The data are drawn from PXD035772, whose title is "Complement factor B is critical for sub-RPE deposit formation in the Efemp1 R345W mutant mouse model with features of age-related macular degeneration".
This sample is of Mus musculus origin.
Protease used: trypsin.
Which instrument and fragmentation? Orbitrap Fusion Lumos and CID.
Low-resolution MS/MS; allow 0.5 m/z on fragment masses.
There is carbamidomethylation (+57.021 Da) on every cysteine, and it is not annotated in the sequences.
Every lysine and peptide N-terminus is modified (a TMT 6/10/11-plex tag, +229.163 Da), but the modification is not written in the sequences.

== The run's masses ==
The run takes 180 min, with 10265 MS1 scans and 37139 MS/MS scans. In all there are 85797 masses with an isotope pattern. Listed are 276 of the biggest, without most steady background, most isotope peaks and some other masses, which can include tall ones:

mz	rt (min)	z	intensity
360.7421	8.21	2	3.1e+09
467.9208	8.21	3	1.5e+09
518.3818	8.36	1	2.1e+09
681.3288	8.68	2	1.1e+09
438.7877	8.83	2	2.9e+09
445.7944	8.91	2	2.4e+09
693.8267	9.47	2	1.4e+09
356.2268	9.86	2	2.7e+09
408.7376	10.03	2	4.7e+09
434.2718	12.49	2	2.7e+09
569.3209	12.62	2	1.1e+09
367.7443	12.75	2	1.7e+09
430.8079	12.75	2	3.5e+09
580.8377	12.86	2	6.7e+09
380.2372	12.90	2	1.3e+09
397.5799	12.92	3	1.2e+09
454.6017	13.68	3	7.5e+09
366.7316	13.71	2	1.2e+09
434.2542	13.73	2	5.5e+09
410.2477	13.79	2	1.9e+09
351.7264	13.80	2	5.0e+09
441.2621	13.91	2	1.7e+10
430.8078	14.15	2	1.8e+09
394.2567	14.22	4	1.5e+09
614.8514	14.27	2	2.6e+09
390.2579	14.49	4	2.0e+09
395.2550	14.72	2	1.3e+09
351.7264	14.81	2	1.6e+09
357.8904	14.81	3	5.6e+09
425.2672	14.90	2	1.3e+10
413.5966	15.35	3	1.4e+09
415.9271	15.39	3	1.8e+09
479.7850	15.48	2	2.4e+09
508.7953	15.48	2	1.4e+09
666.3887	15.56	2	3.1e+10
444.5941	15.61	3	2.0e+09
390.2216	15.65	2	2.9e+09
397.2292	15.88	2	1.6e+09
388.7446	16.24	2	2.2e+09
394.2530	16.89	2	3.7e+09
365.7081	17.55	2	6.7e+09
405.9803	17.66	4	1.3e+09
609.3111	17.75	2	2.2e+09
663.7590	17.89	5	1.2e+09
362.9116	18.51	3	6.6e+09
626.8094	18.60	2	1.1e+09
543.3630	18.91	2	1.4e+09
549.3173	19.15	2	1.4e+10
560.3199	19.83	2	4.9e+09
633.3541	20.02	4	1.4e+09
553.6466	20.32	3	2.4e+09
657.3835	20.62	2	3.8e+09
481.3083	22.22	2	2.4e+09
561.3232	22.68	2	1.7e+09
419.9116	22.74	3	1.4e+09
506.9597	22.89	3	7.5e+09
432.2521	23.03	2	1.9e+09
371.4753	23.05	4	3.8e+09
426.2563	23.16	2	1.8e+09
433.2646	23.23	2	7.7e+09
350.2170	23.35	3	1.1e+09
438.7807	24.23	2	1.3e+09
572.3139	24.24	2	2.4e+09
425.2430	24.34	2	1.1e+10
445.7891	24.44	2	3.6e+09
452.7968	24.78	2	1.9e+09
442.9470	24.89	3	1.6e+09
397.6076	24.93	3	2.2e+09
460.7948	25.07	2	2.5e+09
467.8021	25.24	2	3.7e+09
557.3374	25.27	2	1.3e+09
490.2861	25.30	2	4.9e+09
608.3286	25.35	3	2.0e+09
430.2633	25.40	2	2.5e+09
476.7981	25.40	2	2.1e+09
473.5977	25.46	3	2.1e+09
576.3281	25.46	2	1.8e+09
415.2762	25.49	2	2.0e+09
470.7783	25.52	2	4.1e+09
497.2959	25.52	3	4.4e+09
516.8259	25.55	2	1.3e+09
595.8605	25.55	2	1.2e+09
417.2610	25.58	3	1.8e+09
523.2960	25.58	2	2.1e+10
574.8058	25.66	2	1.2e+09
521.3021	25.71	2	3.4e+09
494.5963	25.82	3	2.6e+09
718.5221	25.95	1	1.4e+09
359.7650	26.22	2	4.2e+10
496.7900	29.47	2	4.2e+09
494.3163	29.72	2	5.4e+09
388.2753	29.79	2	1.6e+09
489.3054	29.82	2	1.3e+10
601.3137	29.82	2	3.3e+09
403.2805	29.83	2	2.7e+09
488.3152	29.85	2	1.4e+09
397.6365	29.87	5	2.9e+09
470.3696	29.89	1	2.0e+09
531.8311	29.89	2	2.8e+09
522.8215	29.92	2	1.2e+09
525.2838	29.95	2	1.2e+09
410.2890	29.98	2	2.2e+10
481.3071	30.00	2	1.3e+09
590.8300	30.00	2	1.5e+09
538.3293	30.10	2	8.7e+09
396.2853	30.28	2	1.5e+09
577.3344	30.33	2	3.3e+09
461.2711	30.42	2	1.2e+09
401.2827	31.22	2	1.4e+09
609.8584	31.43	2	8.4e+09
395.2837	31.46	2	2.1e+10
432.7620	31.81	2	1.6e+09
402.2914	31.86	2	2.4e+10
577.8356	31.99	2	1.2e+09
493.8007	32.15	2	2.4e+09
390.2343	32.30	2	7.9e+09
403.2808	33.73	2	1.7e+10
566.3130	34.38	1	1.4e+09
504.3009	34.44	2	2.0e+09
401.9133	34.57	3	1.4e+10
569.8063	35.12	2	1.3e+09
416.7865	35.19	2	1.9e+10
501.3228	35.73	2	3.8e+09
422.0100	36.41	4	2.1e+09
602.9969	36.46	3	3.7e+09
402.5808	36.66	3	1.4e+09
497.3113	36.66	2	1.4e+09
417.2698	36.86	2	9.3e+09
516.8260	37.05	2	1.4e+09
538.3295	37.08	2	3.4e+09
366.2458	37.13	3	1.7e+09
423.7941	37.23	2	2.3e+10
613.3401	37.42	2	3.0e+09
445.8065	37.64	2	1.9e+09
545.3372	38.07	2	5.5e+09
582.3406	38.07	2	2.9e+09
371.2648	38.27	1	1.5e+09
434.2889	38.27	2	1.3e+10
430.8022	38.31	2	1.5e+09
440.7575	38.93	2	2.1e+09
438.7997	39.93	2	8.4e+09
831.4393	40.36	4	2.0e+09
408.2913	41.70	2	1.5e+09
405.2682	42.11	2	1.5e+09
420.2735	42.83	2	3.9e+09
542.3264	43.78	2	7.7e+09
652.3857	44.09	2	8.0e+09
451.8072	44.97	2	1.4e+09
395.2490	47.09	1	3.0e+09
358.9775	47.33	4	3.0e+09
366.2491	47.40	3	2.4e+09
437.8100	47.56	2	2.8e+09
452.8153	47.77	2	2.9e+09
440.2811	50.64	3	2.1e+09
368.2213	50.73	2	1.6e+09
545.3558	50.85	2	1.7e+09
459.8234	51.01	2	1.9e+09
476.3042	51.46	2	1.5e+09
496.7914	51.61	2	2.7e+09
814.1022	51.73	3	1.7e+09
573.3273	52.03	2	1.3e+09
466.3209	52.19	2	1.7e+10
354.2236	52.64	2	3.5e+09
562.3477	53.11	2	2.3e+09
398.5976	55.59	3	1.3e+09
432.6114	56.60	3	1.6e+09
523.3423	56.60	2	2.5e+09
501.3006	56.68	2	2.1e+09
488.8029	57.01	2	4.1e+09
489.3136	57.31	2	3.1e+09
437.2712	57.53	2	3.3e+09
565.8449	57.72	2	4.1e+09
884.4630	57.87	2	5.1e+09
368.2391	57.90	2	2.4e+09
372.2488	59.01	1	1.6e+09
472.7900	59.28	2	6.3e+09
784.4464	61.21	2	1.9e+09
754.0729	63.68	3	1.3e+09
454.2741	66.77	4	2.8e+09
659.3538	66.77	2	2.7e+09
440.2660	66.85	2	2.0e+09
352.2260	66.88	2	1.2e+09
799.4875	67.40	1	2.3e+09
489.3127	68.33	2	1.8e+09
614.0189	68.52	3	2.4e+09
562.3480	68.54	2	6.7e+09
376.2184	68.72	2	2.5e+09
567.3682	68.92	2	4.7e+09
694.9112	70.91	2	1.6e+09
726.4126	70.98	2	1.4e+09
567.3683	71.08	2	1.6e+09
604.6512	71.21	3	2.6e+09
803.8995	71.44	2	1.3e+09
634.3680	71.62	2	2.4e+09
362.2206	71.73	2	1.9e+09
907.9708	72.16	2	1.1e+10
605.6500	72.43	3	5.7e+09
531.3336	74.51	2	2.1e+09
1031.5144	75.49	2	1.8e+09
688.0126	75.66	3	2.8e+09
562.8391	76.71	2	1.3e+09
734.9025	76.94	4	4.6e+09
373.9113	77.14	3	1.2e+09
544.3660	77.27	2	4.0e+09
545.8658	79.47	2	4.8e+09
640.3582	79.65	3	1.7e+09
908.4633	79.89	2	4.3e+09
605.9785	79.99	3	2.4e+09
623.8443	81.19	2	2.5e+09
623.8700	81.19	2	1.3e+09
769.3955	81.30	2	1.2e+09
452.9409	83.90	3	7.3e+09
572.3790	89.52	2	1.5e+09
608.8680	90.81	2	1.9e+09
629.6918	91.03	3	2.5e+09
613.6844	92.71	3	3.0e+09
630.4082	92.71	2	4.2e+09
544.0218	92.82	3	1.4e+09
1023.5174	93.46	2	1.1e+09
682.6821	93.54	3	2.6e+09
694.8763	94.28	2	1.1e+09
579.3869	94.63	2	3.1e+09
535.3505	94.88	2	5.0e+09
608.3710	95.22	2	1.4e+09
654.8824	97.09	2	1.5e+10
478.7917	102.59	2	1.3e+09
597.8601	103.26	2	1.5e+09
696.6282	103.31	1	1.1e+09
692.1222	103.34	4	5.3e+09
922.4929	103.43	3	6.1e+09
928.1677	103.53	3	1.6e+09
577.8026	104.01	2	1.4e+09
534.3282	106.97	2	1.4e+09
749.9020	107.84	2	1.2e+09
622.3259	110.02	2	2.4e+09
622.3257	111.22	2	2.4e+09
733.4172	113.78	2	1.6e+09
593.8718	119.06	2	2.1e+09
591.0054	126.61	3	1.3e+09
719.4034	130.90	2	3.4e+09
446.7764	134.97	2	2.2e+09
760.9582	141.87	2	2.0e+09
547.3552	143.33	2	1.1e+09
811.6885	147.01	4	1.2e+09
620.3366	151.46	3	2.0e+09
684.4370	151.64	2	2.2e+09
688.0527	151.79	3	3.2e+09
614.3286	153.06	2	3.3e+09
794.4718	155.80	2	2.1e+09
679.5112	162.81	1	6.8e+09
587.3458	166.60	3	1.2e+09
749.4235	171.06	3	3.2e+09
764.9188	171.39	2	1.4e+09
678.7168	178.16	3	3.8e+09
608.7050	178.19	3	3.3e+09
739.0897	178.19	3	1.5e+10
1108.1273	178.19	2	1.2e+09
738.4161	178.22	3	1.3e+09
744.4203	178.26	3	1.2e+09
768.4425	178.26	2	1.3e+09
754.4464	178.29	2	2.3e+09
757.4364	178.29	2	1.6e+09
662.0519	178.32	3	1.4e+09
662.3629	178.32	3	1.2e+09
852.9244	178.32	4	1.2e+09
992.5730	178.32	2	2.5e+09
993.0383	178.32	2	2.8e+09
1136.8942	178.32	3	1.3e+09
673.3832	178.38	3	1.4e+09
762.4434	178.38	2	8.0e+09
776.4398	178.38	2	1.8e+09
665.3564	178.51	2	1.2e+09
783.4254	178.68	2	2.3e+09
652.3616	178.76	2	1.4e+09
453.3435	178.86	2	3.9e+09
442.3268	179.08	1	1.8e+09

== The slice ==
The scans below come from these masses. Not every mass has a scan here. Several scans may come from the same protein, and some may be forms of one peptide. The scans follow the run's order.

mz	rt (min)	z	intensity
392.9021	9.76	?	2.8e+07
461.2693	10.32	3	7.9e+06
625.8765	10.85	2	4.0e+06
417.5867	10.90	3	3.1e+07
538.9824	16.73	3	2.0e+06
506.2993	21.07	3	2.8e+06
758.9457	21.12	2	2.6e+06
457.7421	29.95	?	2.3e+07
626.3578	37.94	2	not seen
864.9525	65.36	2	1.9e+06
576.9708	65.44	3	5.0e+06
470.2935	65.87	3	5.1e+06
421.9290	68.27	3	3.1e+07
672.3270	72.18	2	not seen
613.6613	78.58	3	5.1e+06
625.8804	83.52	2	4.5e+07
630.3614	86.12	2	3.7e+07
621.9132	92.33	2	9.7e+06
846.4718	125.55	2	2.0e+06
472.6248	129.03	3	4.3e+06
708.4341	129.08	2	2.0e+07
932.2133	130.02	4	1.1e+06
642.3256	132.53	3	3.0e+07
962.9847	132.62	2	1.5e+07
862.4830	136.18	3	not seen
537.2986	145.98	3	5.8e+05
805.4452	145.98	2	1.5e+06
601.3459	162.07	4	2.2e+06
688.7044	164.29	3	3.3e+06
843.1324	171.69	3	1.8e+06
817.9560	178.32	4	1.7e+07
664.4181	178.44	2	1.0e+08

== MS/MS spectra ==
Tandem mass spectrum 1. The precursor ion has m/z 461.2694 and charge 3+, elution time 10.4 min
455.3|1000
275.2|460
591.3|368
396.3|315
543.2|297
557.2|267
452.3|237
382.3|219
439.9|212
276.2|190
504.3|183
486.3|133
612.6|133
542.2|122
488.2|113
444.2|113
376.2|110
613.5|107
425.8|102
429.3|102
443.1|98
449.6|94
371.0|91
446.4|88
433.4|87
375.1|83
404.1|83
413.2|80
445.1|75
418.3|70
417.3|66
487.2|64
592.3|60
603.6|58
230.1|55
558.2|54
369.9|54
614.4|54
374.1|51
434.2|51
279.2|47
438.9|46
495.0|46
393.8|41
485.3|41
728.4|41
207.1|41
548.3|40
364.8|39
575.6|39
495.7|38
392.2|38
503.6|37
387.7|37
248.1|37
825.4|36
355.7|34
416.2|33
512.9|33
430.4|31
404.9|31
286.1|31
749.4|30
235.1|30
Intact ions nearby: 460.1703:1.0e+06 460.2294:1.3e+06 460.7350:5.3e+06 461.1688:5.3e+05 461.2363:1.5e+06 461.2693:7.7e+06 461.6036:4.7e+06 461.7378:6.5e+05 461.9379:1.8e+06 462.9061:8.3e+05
Assignment: QQAPHSQK
P(correct): 0.99
Protein: UPF0524 protein C3orf70 homolog (Q6GQU0)
Identified fragments:
364.8  y4^2+
376.2  y1
396.3  b5^2+
413.2  y5^2+
439.9  b6^2+ or y6-18^2+
455.3  p-18^3+
486.3  b2
504.3  y2
512.9  y7^2+
557.2  b3
558.2  b3 13C
591.3  y3
592.3  y3 13C
728.4  y4
825.4  y5

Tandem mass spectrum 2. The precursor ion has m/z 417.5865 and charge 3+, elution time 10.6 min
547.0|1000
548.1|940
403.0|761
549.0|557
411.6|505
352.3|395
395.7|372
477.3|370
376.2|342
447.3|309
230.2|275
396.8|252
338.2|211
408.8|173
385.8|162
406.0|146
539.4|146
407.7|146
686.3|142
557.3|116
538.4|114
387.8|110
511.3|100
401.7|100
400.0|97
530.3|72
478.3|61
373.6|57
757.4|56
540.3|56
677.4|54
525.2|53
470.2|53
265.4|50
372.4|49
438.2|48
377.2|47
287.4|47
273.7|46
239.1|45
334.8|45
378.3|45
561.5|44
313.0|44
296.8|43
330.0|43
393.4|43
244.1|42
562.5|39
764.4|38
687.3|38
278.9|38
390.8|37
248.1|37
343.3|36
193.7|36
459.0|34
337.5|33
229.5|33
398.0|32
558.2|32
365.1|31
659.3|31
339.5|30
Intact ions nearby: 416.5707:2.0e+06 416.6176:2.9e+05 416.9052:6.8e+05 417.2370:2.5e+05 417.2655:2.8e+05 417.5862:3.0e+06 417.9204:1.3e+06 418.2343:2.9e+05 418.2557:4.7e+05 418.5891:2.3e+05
Assignment: RTSEATK
P(correct): 0.99
Protein: Coatomer subunit delta (Arcn1, Q5XJY5)
Identified fragments:
352.3  b4^2+
376.2  y1
377.2  y1 13C
387.8  b5^2+
411.6  p-18^3+
477.3  y2
478.3  y2 13C
530.3  y3-18
557.3  b3-17
558.2  b3-17 13C
677.4  y4
764.4  y5

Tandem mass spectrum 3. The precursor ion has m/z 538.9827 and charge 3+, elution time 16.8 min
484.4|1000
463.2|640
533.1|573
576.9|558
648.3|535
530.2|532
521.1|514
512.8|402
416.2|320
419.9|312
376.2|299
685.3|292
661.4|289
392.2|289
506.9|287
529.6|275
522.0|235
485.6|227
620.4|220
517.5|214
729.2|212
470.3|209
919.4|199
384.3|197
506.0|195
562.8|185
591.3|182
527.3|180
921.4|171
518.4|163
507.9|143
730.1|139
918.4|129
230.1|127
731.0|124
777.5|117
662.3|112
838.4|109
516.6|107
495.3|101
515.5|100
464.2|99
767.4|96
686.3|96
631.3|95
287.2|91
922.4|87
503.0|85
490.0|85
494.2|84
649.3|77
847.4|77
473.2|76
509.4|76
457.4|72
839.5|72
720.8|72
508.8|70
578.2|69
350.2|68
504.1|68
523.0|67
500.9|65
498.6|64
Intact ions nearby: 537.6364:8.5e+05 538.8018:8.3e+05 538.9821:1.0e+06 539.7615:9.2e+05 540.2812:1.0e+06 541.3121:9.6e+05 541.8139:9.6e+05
Assignment: RAAPAAAEGQSK
P(correct): 0.99
Protein: Cyclin-dependent kinase 10 (Cdk10, Q3UMM4)
Identified fragments:
376.2  y1
384.3  b6^2+
419.9  b7^2+
457.4  b2
463.2  y2
464.2  y2 13C
484.4  b8^2+
512.8  b9^2+
533.1  p-18^3+
576.9  b10^2+
591.3  y3
620.4  b11^2+
631.3  y4-17
648.3  y4
649.3  y4 13C
767.4  b6
777.5  y5
838.4  b7
839.5  b7 13C
919.4  y7

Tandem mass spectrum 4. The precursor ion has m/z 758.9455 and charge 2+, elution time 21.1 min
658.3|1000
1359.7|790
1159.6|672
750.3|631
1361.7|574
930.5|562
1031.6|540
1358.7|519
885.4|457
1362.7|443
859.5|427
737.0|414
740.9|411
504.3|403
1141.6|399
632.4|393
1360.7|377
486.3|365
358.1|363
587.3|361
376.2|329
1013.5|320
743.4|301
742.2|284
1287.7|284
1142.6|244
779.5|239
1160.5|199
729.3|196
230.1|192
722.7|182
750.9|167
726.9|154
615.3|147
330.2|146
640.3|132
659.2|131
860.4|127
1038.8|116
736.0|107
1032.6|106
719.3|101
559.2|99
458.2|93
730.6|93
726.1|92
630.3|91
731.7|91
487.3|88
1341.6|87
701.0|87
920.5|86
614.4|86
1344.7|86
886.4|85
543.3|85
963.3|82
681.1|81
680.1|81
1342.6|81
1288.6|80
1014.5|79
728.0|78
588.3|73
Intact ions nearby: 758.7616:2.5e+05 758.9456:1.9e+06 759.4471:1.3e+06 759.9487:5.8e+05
Assignment: QQTAVQQQK
P(correct): 0.99
Protein: E1A-binding protein p400 (Ep400, Q8CHI8)
Identified fragments:
330.2  a1
358.1  b1
376.2  y1
458.2  a2
486.3  b2 or y2-18
504.3  y2
559.2  a3
587.3  b3
588.3  b3 13C
614.4  y3-18
615.3  y3-17
630.3  a4
632.4  y3
640.3  b4-18
658.3  b4
659.2  b4 13C
750.3  p-18^2+
859.5  y5
860.4  y5 13C
885.4  b6
886.4  b6 13C
930.5  y6
1013.5  b7
1031.6  y7
1032.6  y7 13C
1141.6  b8
1159.6  y8
1160.5  y8 13C

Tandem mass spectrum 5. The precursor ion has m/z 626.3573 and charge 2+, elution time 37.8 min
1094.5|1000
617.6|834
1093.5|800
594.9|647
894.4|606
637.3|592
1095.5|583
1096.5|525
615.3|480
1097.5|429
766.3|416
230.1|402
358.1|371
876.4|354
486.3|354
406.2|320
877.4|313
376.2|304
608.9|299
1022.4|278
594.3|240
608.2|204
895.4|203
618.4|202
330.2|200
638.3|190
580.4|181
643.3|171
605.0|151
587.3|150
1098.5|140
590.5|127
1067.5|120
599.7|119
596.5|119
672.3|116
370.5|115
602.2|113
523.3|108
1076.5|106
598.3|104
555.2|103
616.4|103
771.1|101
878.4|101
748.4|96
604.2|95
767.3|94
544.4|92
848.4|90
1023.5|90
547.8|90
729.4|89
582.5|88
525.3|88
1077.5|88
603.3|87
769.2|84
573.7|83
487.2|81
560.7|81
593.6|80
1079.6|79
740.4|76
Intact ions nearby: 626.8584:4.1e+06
Assignment: QQEGGFK
P(correct): 0.99
Protein: Paraspeckle component 1 (Pspc1, Q8R326)
Identified fragments:
330.2  a1
358.1  b1
376.2  y1
486.3  b2
487.2  b2 13C
523.3  y2
580.4  y3
587.3  a3
598.3  b3-17
615.3  b3
616.4  b3 13C
617.6  p-18^2+
637.3  y4
638.3  y4 13C
672.3  b4
729.4  b5
748.4  y5-18
766.3  y5
767.3  y5 13C
848.4  a6
876.4  b6
894.4  y6
895.4  y6 13C

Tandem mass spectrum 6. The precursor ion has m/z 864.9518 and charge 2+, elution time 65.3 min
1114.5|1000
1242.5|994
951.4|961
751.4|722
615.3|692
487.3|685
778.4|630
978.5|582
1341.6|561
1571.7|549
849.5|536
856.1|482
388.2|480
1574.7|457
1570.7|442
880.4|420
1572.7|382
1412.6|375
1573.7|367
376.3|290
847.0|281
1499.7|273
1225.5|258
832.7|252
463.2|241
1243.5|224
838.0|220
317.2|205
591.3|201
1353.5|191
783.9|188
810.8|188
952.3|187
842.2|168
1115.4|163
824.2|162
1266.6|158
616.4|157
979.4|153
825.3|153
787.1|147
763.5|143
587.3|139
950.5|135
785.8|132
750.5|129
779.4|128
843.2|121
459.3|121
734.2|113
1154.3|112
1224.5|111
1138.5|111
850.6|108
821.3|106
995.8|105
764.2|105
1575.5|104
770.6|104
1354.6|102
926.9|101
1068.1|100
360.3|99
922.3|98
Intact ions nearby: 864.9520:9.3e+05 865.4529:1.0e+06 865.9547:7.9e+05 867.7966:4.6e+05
Assignment: SAVQYAECQSK
P(correct): 0.99
Protein: Beta-mannosidase (Manba, Q8K2I4)
Identified fragments:
317.2  b1
360.3  a2
376.3  y1
388.2  b2
459.3  a3
463.2  y2
487.3  b3
587.3  a4
591.3  y3
615.3  b4
616.4  b4 13C
734.2  y4-17
751.4  y4
778.4  b5
779.4  b5 13C
849.5  b6
850.6  b6 13C
856.1  p-18^2+
880.4  y5
950.5  a7
951.4  y6
952.3  y6 13C
978.5  b7
979.4  b7 13C
1114.5  y7
1115.4  y7 13C
1138.5  b8
1225.5  y8-17
1242.5  y8
1243.5  y8 13C
1266.6  b9
1341.6  y9
1353.5  b10
1354.6  b10 13C
1412.6  y10

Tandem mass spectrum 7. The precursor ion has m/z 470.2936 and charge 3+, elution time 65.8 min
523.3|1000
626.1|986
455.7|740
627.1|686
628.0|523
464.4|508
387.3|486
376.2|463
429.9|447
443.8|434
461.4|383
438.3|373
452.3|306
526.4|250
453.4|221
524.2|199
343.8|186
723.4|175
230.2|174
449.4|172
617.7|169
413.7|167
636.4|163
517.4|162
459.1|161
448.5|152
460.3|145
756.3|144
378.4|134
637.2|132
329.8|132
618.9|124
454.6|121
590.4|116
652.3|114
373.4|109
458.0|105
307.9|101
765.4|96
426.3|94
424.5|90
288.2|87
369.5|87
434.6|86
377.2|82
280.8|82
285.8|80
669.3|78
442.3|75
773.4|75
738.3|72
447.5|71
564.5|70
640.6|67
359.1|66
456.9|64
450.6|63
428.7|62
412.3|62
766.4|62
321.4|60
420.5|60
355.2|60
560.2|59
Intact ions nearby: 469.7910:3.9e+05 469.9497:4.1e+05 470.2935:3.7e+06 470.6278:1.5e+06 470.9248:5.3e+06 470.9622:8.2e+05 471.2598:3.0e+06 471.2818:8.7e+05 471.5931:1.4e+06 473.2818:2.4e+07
Assignment: RQTASIFK
P(correct): 0.99
Protein: Methyl-CpG-binding domain protein 2 (Mbd2, Q9Z2E1) (or a close relative)
Identified fragments:
343.8  b4^2+
359.1  y1-17
376.2  y1
377.2  y1 13C
378.4  b5-18^2+
387.3  b5^2+
443.8  b6^2+
448.5  y6^2+
464.4  p-18^3+
517.4  b7^2+
523.3  y2
524.2  y2 13C
636.4  y3
669.3  b4-17
723.4  y4
773.4  b5

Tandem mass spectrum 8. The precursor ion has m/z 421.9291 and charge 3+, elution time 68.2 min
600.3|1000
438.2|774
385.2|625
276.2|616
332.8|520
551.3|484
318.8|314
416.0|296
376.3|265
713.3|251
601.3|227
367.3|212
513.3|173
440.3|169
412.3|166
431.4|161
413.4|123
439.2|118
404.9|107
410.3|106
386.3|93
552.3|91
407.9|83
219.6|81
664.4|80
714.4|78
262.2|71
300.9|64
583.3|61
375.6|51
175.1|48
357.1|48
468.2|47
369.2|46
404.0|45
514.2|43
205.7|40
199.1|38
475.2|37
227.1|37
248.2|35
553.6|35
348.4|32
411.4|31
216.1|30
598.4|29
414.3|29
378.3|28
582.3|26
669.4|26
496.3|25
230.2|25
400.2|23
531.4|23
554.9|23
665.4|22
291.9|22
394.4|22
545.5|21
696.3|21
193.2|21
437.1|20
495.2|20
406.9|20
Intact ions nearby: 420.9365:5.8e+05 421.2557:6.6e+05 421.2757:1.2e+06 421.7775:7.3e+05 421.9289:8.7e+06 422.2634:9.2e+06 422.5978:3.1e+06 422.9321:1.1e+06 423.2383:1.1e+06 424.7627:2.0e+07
Assignment: AHLLSQPLR
P(correct): 0.99
Protein: MAM domain-containing protein 2 (Mamdc2, Q8CG85)
Identified fragments:
175.1  y1
219.6  b2^2+
276.2  b3^2+
332.8  b4^2+
367.3  b5-18^2+ or y3-18
376.3  b5^2+
385.2  y3
386.3  y3 13C
404.9  y7-18^2+
410.3  a2
416.0  p-18^3+
431.4  b6-18^2+
438.2  b2
439.2  b2 13C
440.3  b6^2+
513.3  y4
514.2  y4 13C
551.3  b3
552.3  b3 13C
600.3  y5
601.3  y5 13C
664.4  b4
665.4  b4 13C
713.3  y6
714.4  y6 13C

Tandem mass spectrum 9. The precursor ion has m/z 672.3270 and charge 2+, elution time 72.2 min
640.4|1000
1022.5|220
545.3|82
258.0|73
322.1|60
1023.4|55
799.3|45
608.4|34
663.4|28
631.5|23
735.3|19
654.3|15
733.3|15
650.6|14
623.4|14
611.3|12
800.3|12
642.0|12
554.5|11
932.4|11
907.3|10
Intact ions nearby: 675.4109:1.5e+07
Assignment: SLDQFSDM[Oxidation]R
P(correct): 0.90
Protein: LIM domain only 7 (Lmo7, A0AAQ4VMW3)
Identified fragments:
322.1  y2
545.3  b3
663.4  p-18^2+
799.3  y6
800.3  y6 13C
1022.5  b7
1023.4  b7 13C

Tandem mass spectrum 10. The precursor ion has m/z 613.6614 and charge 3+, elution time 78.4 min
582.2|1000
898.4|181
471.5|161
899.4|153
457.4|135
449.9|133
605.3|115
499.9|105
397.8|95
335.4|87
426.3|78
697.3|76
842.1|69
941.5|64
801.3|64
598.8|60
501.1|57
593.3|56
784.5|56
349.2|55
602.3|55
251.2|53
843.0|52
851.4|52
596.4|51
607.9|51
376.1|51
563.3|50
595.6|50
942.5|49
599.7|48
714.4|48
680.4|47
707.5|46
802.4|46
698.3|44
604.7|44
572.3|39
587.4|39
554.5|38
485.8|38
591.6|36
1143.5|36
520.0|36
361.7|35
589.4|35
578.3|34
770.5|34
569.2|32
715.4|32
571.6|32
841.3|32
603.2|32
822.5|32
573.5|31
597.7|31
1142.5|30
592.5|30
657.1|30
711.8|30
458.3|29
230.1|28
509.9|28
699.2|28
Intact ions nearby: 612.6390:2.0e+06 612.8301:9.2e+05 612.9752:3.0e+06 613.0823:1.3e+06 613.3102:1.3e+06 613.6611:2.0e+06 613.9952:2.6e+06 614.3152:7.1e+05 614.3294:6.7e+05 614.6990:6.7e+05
Assignment: RDPVPFPSGSSGPGPR
P(correct): 0.99
Protein: Methyl-CpG-binding domain protein 2 (Mbd2, Q9Z2E1)
Identified fragments:
397.8  b5^2+
426.3  y4
449.9  y10^2+
471.5  b6^2+
501.1  b2
697.3  b4
714.4  y8
801.3  y9
898.4  y10
941.5  b6
942.5  b6 13C
1142.5  y12

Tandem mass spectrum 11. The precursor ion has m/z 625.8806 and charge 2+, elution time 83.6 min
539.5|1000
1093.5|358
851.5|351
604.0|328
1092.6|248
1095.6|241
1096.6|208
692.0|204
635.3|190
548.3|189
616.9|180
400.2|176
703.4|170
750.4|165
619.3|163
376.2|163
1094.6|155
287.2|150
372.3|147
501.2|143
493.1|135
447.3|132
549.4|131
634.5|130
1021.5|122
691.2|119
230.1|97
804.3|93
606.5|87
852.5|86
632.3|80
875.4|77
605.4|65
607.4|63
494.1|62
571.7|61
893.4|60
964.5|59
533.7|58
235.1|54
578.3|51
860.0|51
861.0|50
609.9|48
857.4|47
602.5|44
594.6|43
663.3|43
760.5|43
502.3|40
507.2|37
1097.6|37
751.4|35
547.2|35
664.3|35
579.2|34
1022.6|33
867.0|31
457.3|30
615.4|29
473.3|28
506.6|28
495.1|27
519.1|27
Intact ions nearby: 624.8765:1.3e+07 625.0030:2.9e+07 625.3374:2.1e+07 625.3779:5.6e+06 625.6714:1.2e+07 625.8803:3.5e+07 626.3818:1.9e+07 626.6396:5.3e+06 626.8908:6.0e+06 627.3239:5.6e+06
Assignment: GITMATAK
P(correct): 0.99
Protein: Talin-1 (Tln1, P26039) (or a close relative)
Identified fragments:
287.2  b1
372.3  a2
376.2  y1
400.2  b2
447.3  y2
473.3  a3
501.2  b3
502.3  b3 13C
548.3  y3
616.9  p-18^2+
619.3  y4
632.3  b4
703.4  b5
750.4  y5
751.4  y5 13C
804.3  b6
851.5  y6
852.5  y6 13C
857.4  b7-18
875.4  b7
964.5  y7

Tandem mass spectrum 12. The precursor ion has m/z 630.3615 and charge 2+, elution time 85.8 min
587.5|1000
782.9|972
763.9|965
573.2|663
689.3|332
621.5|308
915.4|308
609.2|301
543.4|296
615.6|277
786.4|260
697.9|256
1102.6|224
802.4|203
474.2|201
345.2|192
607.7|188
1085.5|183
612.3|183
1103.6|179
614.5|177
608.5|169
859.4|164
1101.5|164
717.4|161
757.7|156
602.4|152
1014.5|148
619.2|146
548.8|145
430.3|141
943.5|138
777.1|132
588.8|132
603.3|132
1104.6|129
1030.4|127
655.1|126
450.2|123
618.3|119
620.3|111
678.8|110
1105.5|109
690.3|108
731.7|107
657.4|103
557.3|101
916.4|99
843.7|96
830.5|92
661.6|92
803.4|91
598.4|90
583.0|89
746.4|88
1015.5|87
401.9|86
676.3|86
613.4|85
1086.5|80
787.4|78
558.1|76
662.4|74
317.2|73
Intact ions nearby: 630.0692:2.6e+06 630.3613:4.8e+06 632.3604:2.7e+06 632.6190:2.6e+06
Assignment: SLLNEEVAR
P(correct): 0.99
Protein: Lecithin retinol acyltransferase (Lrat, Q9JI60)
Identified fragments:
317.2  b1
345.2  y3
430.3  b2
474.2  y4
543.4  b3
621.5  p-18^2+
657.4  b4
717.4  y6
786.4  b5
787.4  b5 13C
830.5  y7
915.4  b6
916.4  b6 13C
943.5  y8
1014.5  b7
1015.5  b7 13C
1085.5  b8
1086.5  b8 13C

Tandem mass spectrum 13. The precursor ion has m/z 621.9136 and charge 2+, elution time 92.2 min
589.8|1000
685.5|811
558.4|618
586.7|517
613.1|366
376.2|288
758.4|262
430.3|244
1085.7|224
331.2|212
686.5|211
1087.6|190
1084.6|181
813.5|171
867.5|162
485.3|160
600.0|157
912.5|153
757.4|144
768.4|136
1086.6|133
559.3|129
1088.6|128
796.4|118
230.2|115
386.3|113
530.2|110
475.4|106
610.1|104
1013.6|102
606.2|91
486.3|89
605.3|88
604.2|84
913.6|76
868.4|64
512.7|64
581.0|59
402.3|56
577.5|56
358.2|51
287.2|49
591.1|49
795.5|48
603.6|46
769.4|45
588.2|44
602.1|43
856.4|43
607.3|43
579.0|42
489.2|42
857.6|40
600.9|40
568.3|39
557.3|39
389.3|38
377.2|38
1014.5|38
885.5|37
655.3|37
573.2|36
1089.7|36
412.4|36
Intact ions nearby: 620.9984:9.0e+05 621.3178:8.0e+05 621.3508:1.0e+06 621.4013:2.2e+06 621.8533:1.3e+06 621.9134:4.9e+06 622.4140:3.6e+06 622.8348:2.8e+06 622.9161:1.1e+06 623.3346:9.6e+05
Assignment: TVQPLVK
P(correct): 0.95
Protein: Vitrin (Vit, Q8VHI5)
Identified fragments:
331.2  b1
358.2  y1-18
376.2  y1
377.2  y1 13C
402.3  a2
430.3  b2
475.4  y2
530.2  a3
558.4  b3
559.3  b3 13C
613.1  p-18^2+
655.3  b4
685.5  y4
686.5  y4 13C
768.4  b5
769.4  b5 13C
795.5  y5-18
796.4  y5-17
813.5  y5
867.5  b6
868.4  b6 13C
912.5  y6
913.6  y6 13C

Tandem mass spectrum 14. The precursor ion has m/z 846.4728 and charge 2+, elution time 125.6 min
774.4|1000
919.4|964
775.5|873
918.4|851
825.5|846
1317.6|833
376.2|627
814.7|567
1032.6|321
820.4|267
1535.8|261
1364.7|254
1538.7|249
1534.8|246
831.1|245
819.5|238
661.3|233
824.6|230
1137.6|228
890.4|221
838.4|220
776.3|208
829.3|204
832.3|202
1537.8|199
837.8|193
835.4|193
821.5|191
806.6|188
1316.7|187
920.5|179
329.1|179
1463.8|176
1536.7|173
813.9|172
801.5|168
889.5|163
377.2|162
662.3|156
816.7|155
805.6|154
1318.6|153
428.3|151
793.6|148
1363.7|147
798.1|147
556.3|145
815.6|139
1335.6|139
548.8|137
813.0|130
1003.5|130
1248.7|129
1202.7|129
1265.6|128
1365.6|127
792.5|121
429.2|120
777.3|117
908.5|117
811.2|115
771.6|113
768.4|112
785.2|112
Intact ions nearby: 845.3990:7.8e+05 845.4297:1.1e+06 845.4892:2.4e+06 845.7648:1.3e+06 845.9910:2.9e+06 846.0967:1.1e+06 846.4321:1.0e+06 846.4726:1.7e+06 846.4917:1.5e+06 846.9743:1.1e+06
Assignment: VVQCSDLGLDK
P(correct): 0.99
Protein: Decorin (Dcn, P28654)
Identified fragments:
329.1  b1
376.2  y1
377.2  y1 13C
428.3  b2
556.3  b3
661.3  y4
774.4  y5
785.2  b5-18
889.5  y6
918.4  b6
1316.7  b10
1363.7  y10

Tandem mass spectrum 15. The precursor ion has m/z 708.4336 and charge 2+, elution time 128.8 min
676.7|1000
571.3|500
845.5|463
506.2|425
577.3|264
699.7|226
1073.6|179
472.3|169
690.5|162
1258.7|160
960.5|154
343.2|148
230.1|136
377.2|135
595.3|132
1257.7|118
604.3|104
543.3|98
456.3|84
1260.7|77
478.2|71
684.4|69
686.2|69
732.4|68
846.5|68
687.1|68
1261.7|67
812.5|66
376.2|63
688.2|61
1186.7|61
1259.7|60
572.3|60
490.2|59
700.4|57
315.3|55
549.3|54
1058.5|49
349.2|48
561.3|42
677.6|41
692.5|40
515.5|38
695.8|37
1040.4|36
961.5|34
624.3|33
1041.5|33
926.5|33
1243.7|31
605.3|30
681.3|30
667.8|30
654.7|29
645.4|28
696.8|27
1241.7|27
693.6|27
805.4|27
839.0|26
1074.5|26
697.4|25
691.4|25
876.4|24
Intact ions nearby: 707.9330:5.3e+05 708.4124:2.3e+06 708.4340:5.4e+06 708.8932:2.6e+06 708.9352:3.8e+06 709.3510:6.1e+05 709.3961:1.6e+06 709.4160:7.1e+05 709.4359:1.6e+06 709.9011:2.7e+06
Assignment: LLDLQNNK
P(correct): 0.99
Protein: Decorin (Dcn, P28654)
Identified fragments:
315.3  a1
343.2  b1
376.2  y1
456.3  b2
472.3  y2-18
490.2  y2
543.3  a3
571.3  b3
572.3  b3 13C
604.3  y3
605.3  y3 13C
684.4  b4
699.7  p-18^2+
732.4  y4
812.5  b5
845.5  y5
846.5  y5 13C
926.5  b6
960.5  y6
961.5  y6 13C
1073.6  y7
1074.5  y7 13C

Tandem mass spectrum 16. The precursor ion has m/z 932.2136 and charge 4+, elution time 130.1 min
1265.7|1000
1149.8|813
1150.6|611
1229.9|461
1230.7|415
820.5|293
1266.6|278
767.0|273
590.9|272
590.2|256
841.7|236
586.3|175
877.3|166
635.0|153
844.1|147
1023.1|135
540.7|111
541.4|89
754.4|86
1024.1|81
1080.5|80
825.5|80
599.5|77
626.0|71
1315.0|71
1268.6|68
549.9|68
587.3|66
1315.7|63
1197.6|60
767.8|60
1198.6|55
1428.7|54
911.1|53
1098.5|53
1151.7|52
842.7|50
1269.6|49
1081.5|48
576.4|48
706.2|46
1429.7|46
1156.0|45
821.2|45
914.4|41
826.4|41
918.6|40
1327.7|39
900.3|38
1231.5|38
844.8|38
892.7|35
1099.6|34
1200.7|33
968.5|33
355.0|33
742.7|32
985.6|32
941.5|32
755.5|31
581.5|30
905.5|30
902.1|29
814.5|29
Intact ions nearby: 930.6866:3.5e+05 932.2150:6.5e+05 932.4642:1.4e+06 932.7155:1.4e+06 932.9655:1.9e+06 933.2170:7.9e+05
Assignment: VAGEPAADGTVACPCCQAPTRPQALSTNLQLSR
P(correct): 0.90
Protein: Tripartite motif-containing protein 72 (Trim72, Q1XH17)
Identified fragments:
586.3  b4
587.3  b4 13C
635.0  b12^2+
754.4  b6
755.5  b6 13C
767.0  y20^3+
820.5  y21^3+
825.5  b7
826.4  b7 13C
841.7  y15^2+
844.1  y22^3+
877.3  y16^2+
918.6  y8
1023.1  b18^2+
1080.5  b10-18
1081.5  b10-18 13C
1098.5  b10
1099.6  b10 13C
1149.8  y20^2+
1197.6  b11
1198.6  b11 13C
1229.9  y21^2+
1268.6  b12
1269.6  b12 13C
1327.7  y12
1428.7  b13
1429.7  b13 13C

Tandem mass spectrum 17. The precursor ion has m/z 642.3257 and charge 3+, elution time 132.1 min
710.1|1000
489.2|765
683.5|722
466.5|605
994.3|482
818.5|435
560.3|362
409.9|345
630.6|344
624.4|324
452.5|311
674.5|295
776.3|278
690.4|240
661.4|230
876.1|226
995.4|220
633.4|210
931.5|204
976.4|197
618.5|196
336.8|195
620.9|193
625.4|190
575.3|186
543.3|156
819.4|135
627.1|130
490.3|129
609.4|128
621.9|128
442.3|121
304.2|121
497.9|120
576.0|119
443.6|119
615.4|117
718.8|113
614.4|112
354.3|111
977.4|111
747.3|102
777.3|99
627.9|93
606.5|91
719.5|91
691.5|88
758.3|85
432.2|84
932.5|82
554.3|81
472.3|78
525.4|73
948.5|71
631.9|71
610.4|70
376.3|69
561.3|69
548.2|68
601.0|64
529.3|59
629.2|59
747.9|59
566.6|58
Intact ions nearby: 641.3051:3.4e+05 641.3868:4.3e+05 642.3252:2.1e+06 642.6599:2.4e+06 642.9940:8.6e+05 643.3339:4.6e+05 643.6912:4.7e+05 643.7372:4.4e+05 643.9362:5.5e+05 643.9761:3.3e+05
Assignment: LVTM[Oxidation]QIW[Dioxidation]DTAGQER
P(correct): 0.90
Protein: Ras-related protein Rab-7a (Rab7a, P51150)
Identified fragments:
304.2  y2
409.9  b5^2+
432.2  y3
442.3  b2
466.5  b6^2+
472.3  y4-17
489.2  y4
490.3  y4 13C
497.9  y8^2+
525.4  b3-18
543.3  b3
554.3  y9^2+
560.3  y5
561.3  y5 13C
575.3  b7^2+
618.5  y10^2+
661.4  y6
674.5  b9-18^2+
683.5  b9^2+
690.4  b4
691.5  b4 13C
710.1  b10-18^2+
718.8  b10^2+
747.3  b11^2+
776.3  y7
777.3  y7 13C
818.5  b5
819.4  b5 13C
876.1  b13^2+
931.5  b6
932.5  b6 13C
994.3  y8
995.4  y8 13C

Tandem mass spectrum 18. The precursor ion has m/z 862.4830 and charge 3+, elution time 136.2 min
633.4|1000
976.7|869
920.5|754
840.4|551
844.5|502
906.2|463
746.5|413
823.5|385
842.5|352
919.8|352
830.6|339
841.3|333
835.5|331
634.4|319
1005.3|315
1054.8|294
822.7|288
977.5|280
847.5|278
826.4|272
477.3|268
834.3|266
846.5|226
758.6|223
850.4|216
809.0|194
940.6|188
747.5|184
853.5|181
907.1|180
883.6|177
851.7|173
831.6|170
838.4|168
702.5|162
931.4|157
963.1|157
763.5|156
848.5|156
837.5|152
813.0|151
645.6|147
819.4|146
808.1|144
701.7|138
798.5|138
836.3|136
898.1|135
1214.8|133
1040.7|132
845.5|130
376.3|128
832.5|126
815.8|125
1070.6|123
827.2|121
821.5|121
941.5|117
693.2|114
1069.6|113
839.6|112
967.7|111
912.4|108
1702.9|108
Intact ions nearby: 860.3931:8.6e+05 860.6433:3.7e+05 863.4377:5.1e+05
Assignment: RTGETGVEETILEGHLGVTK via the M+1 peak
P(correct): 0.99
Protein: Ubiquitin carboxyl-terminal hydrolase 9X (Usp9x, P70398)
Identified fragments:
376.3  y1
477.3  y2
633.4  y4
634.4  y4 13C
645.6  b10^2+
701.7  b11^2+
746.5  y5
747.5  y5 13C
758.6  b12^2+
763.5  y12^2+
842.5  b14-18^2+
851.7  b14^2+
883.6  y6
906.2  y15^2+
919.8  b15^2+
940.6  y7
941.5  y7 13C
967.7  b16-18^2+
976.7  b16^2+
1005.3  b17^2+
1040.7  y18-18^2+
1054.8  b18^2+
1069.6  y8

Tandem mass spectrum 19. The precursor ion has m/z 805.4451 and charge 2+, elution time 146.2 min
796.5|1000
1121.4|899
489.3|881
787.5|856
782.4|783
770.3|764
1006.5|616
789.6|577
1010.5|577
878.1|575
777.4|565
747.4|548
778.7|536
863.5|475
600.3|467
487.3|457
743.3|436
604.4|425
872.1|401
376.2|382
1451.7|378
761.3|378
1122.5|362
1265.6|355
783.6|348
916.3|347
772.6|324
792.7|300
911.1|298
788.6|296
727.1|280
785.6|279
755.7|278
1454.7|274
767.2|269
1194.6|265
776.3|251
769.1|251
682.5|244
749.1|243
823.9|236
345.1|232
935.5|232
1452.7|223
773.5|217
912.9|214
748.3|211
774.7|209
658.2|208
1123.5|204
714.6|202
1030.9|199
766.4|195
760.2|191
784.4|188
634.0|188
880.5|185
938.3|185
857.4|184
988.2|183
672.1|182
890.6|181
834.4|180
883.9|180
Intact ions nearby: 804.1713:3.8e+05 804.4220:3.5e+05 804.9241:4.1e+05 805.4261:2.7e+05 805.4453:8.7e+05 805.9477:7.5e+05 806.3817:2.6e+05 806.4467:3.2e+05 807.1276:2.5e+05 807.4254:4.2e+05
Assignment: DAALFSGDDLK
P(correct): 0.99
Protein: Krueppel-like factor 5 (Klf5, Q9Z0Z7)
Identified fragments:
345.1  b1
376.2  y1
487.3  b3
489.3  y2
600.3  b4
604.4  y3
747.4  b5
748.3  b5 13C
776.3  y5
796.5  p-18^2+
834.4  b6
863.5  y6
1006.5  b8
1010.5  y7
1121.4  b9
1122.5  b9 13C
1194.6  y9
1265.6  y10

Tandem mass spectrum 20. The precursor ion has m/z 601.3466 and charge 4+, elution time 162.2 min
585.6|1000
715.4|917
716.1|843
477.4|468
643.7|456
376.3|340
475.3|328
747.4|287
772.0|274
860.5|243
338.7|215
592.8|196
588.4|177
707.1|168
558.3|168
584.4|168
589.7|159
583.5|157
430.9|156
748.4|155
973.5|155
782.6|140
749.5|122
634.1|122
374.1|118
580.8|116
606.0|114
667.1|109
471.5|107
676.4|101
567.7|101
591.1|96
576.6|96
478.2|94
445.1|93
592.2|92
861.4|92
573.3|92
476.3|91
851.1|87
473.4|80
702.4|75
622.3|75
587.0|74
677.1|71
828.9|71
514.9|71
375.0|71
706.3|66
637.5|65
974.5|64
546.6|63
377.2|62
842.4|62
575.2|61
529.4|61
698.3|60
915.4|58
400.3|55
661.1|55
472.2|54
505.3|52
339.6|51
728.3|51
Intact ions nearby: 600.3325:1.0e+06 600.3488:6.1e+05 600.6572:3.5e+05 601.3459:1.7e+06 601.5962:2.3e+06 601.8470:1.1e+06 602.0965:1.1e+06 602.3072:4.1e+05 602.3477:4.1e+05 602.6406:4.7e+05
Assignment: GLEM[Oxidation]ALLPHLQDHNLVK
P(correct): 0.99
Protein: Conserved oligomeric Golgi complex subunit 7 (Cog7, Q3UM29)
Identified fragments:
376.3  y1
377.2  y1 13C
400.3  b2
475.3  y2
476.3  y2 13C
477.4  y10^3+
529.4  b3
576.6  y13^3+
588.4  y3
643.7  b15^3+
667.1  y9^2+
676.4  b4
702.4  y4
715.4  y10^2+
747.4  b5
748.4  b5 13C
772.0  y11^2+
782.6  b12^2+
851.1  b13^2+
860.5  b6
861.4  b6 13C
973.5  b7
974.5  b7 13C

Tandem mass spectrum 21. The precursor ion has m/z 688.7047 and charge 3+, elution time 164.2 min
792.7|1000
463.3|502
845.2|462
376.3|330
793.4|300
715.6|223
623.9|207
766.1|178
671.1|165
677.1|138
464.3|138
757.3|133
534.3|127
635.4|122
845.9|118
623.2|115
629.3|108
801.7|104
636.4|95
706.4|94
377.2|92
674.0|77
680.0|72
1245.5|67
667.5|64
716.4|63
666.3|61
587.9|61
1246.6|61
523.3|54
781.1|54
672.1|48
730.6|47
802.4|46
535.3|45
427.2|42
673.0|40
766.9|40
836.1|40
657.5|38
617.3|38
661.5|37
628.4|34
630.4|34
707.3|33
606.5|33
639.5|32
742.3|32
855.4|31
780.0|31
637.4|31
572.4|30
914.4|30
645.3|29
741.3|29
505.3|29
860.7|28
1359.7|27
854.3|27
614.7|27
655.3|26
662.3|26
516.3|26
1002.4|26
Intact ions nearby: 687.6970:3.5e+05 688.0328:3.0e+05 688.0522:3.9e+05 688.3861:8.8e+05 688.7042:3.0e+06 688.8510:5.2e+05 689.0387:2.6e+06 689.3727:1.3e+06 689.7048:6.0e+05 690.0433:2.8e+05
Assignment: N[Deamidated]GNLPEFGDAIATASK
P(correct): 0.85
Lower-ranked matches: NGN[Deamidated]LPEFGDAIATASK 0.10
The doubt is over which residue is modified.
Protein: Talin-1 (Tln1, P26039)
Identified fragments (first sequence):
376.3  y1
377.2  y1 13C
463.3  y2
464.3  y2 13C
534.3  y3
535.3  y3 13C
587.9  b9^2+
623.2  b10^2+
629.3  b4
630.4  b4 13C
635.4  y4
671.1  b11-18^2+
680.0  b11^2+
706.4  y5
707.3  y5 13C
715.6  b12^2+
766.1  b13^2+ or y13-18^2+
792.7  b14-18^2+
801.7  b14^2+
845.2  b15^2+
855.4  b6
860.7  y15^2+
1002.4  b7
1245.5  b10
1246.6  b10 13C

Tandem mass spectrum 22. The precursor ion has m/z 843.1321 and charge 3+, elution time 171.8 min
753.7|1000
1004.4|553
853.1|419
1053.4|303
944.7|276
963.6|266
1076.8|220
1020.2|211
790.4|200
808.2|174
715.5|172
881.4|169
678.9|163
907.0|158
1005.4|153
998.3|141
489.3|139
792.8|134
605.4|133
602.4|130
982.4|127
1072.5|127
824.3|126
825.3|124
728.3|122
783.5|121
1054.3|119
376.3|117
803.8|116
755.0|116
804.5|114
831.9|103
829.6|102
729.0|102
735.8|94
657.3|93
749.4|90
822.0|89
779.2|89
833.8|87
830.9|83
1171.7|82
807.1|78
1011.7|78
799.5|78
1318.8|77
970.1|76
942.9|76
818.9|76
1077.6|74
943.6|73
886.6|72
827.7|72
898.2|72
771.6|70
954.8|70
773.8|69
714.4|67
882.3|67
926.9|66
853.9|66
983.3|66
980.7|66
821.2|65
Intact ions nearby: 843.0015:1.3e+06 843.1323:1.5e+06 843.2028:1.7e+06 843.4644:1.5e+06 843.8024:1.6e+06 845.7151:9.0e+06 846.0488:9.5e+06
Assignment: QAGGNPW[Trp->Kynurenin]HQFVENNLILK
P(correct): 0.85
Protein: 3-phosphoinositide-dependent protein kinase 1 (Pdpk1, Q9Z2A0)
Identified fragments:
376.3  y1
489.3  y2
602.4  y3
605.4  b9^2+
657.3  b5
678.9  b10^2+
715.5  y4
728.3  b11^2+
783.5  y11-18^2+
792.8  b12^2+ or y11^2+
829.6  y5
907.0  b14^2+
943.6  y6
963.6  b15^2+
1020.2  b16^2+
1053.4  a8
1072.5  y7
1076.8  b17^2+ or y17-18^2+
1171.7  y8
1318.8  y9

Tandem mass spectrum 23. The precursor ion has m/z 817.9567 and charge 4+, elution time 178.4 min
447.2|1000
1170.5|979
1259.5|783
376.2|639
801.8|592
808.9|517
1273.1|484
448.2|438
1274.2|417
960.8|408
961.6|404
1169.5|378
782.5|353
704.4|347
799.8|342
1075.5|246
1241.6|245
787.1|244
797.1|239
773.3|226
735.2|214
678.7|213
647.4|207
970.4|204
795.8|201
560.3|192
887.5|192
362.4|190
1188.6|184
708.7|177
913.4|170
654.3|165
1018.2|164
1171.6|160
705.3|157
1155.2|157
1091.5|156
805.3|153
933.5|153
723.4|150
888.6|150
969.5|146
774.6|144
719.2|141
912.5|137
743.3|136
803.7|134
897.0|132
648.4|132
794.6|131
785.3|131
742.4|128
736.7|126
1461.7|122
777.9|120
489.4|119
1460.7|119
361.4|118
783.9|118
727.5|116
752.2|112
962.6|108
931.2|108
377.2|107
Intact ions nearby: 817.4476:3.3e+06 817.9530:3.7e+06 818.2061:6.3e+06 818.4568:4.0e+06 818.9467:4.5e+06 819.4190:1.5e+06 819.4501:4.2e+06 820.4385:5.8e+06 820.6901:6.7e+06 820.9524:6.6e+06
Assignment: unknown

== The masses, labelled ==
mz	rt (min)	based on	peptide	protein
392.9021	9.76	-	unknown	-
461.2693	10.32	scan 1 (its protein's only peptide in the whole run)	QQAPHSQK	UPF0524 protein C3orf70 homolog (Q6GQU0) (rests on one peptide)
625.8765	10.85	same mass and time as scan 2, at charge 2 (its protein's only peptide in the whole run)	RTSEATK	Arcn1 (rests on one peptide)
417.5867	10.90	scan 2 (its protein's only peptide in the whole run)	RTSEATK	Arcn1 (rests on one peptide)
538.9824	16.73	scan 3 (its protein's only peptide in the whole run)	RAAPAAAEGQSK	Cdk10 (rests on one peptide)
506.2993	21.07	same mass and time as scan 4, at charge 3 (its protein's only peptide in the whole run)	QQTAVQQQK	Ep400 (rests on one peptide)
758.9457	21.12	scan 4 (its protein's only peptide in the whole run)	QQTAVQQQK	Ep400 (rests on one peptide)
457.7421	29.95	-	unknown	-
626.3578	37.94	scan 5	QQEGGFK	Pspc1
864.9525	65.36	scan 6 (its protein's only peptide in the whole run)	SAVQYAECQSK	Manba (rests on one peptide)
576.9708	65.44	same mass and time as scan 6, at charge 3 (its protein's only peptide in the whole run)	SAVQYAECQSK	Manba (rests on one peptide)
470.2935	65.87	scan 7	RQTASIFK	Mbd2 (or a close relative)
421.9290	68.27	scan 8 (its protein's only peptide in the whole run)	AHLLSQPLR	Mamdc2 (rests on one peptide)
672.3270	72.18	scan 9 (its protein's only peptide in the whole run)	SLDQFSDM[Oxidation]R	Lmo7 (rests on one peptide)
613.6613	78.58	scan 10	RDPVPFPSGSSGPGPR	Mbd2
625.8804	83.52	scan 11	GITMATAK	Tln1 (or a close relative)
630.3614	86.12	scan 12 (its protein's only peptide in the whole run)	SLLNEEVAR	Lrat (rests on one peptide)
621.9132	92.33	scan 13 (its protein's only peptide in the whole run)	TVQPLVK	Vit (rests on one peptide)
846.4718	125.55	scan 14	VVQCSDLGLDK	Dcn
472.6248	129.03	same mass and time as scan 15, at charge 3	LLDLQNNK	Dcn
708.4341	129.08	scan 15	LLDLQNNK	Dcn
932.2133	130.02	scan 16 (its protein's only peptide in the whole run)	VAGEPAADGTVACPCCQAPTRPQALSTNLQLSR	Trim72 (rests on one peptide)
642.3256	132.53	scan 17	LVTM[Oxidation]QIW[Dioxidation]DTAGQER	Rab7a
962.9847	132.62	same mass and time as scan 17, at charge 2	LVTM[Oxidation]QIW[Dioxidation]DTAGQER	Rab7a
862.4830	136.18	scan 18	RTGETGVEETILEGHLGVTK via the M+1 peak	Usp9x
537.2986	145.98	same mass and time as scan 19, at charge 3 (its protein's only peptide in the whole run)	DAALFSGDDLK	Klf5 (rests on one peptide)
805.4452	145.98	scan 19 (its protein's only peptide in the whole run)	DAALFSGDDLK	Klf5 (rests on one peptide)
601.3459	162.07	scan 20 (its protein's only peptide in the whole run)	GLEM[Oxidation]ALLPHLQDHNLVK	Cog7 (rests on one peptide)
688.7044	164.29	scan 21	N[Deamidated]GNLPEFGDAIATASK (site uncertain)	Tln1
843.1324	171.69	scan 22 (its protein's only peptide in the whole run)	QAGGNPW[Trp->Kynurenin]HQFVENNLILK	Pdpk1 (rests on one peptide)
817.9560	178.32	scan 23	unknown	-
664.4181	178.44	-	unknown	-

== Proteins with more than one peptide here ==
- Scans 7 and 10: 2 peptides of Methyl-CpG-binding domain protein 2 (Mbd2, Q9Z2E1). These scans cover residues 127-142 and 249-256 of its 414 residues. 1 of the peptides could also come from a close relative.
- Scans 11 and 21: 2 peptides of Talin-1 (Tln1, P26039). These scans cover residues 1416-1431 and 2181-2188 of its 2541 residues. 1 of the peptides could also come from a close relative.
- Scans 14 and 15: 2 peptides of Decorin (Dcn, P28654). These scans cover residues 59-69 and 80-87 of its 354 residues.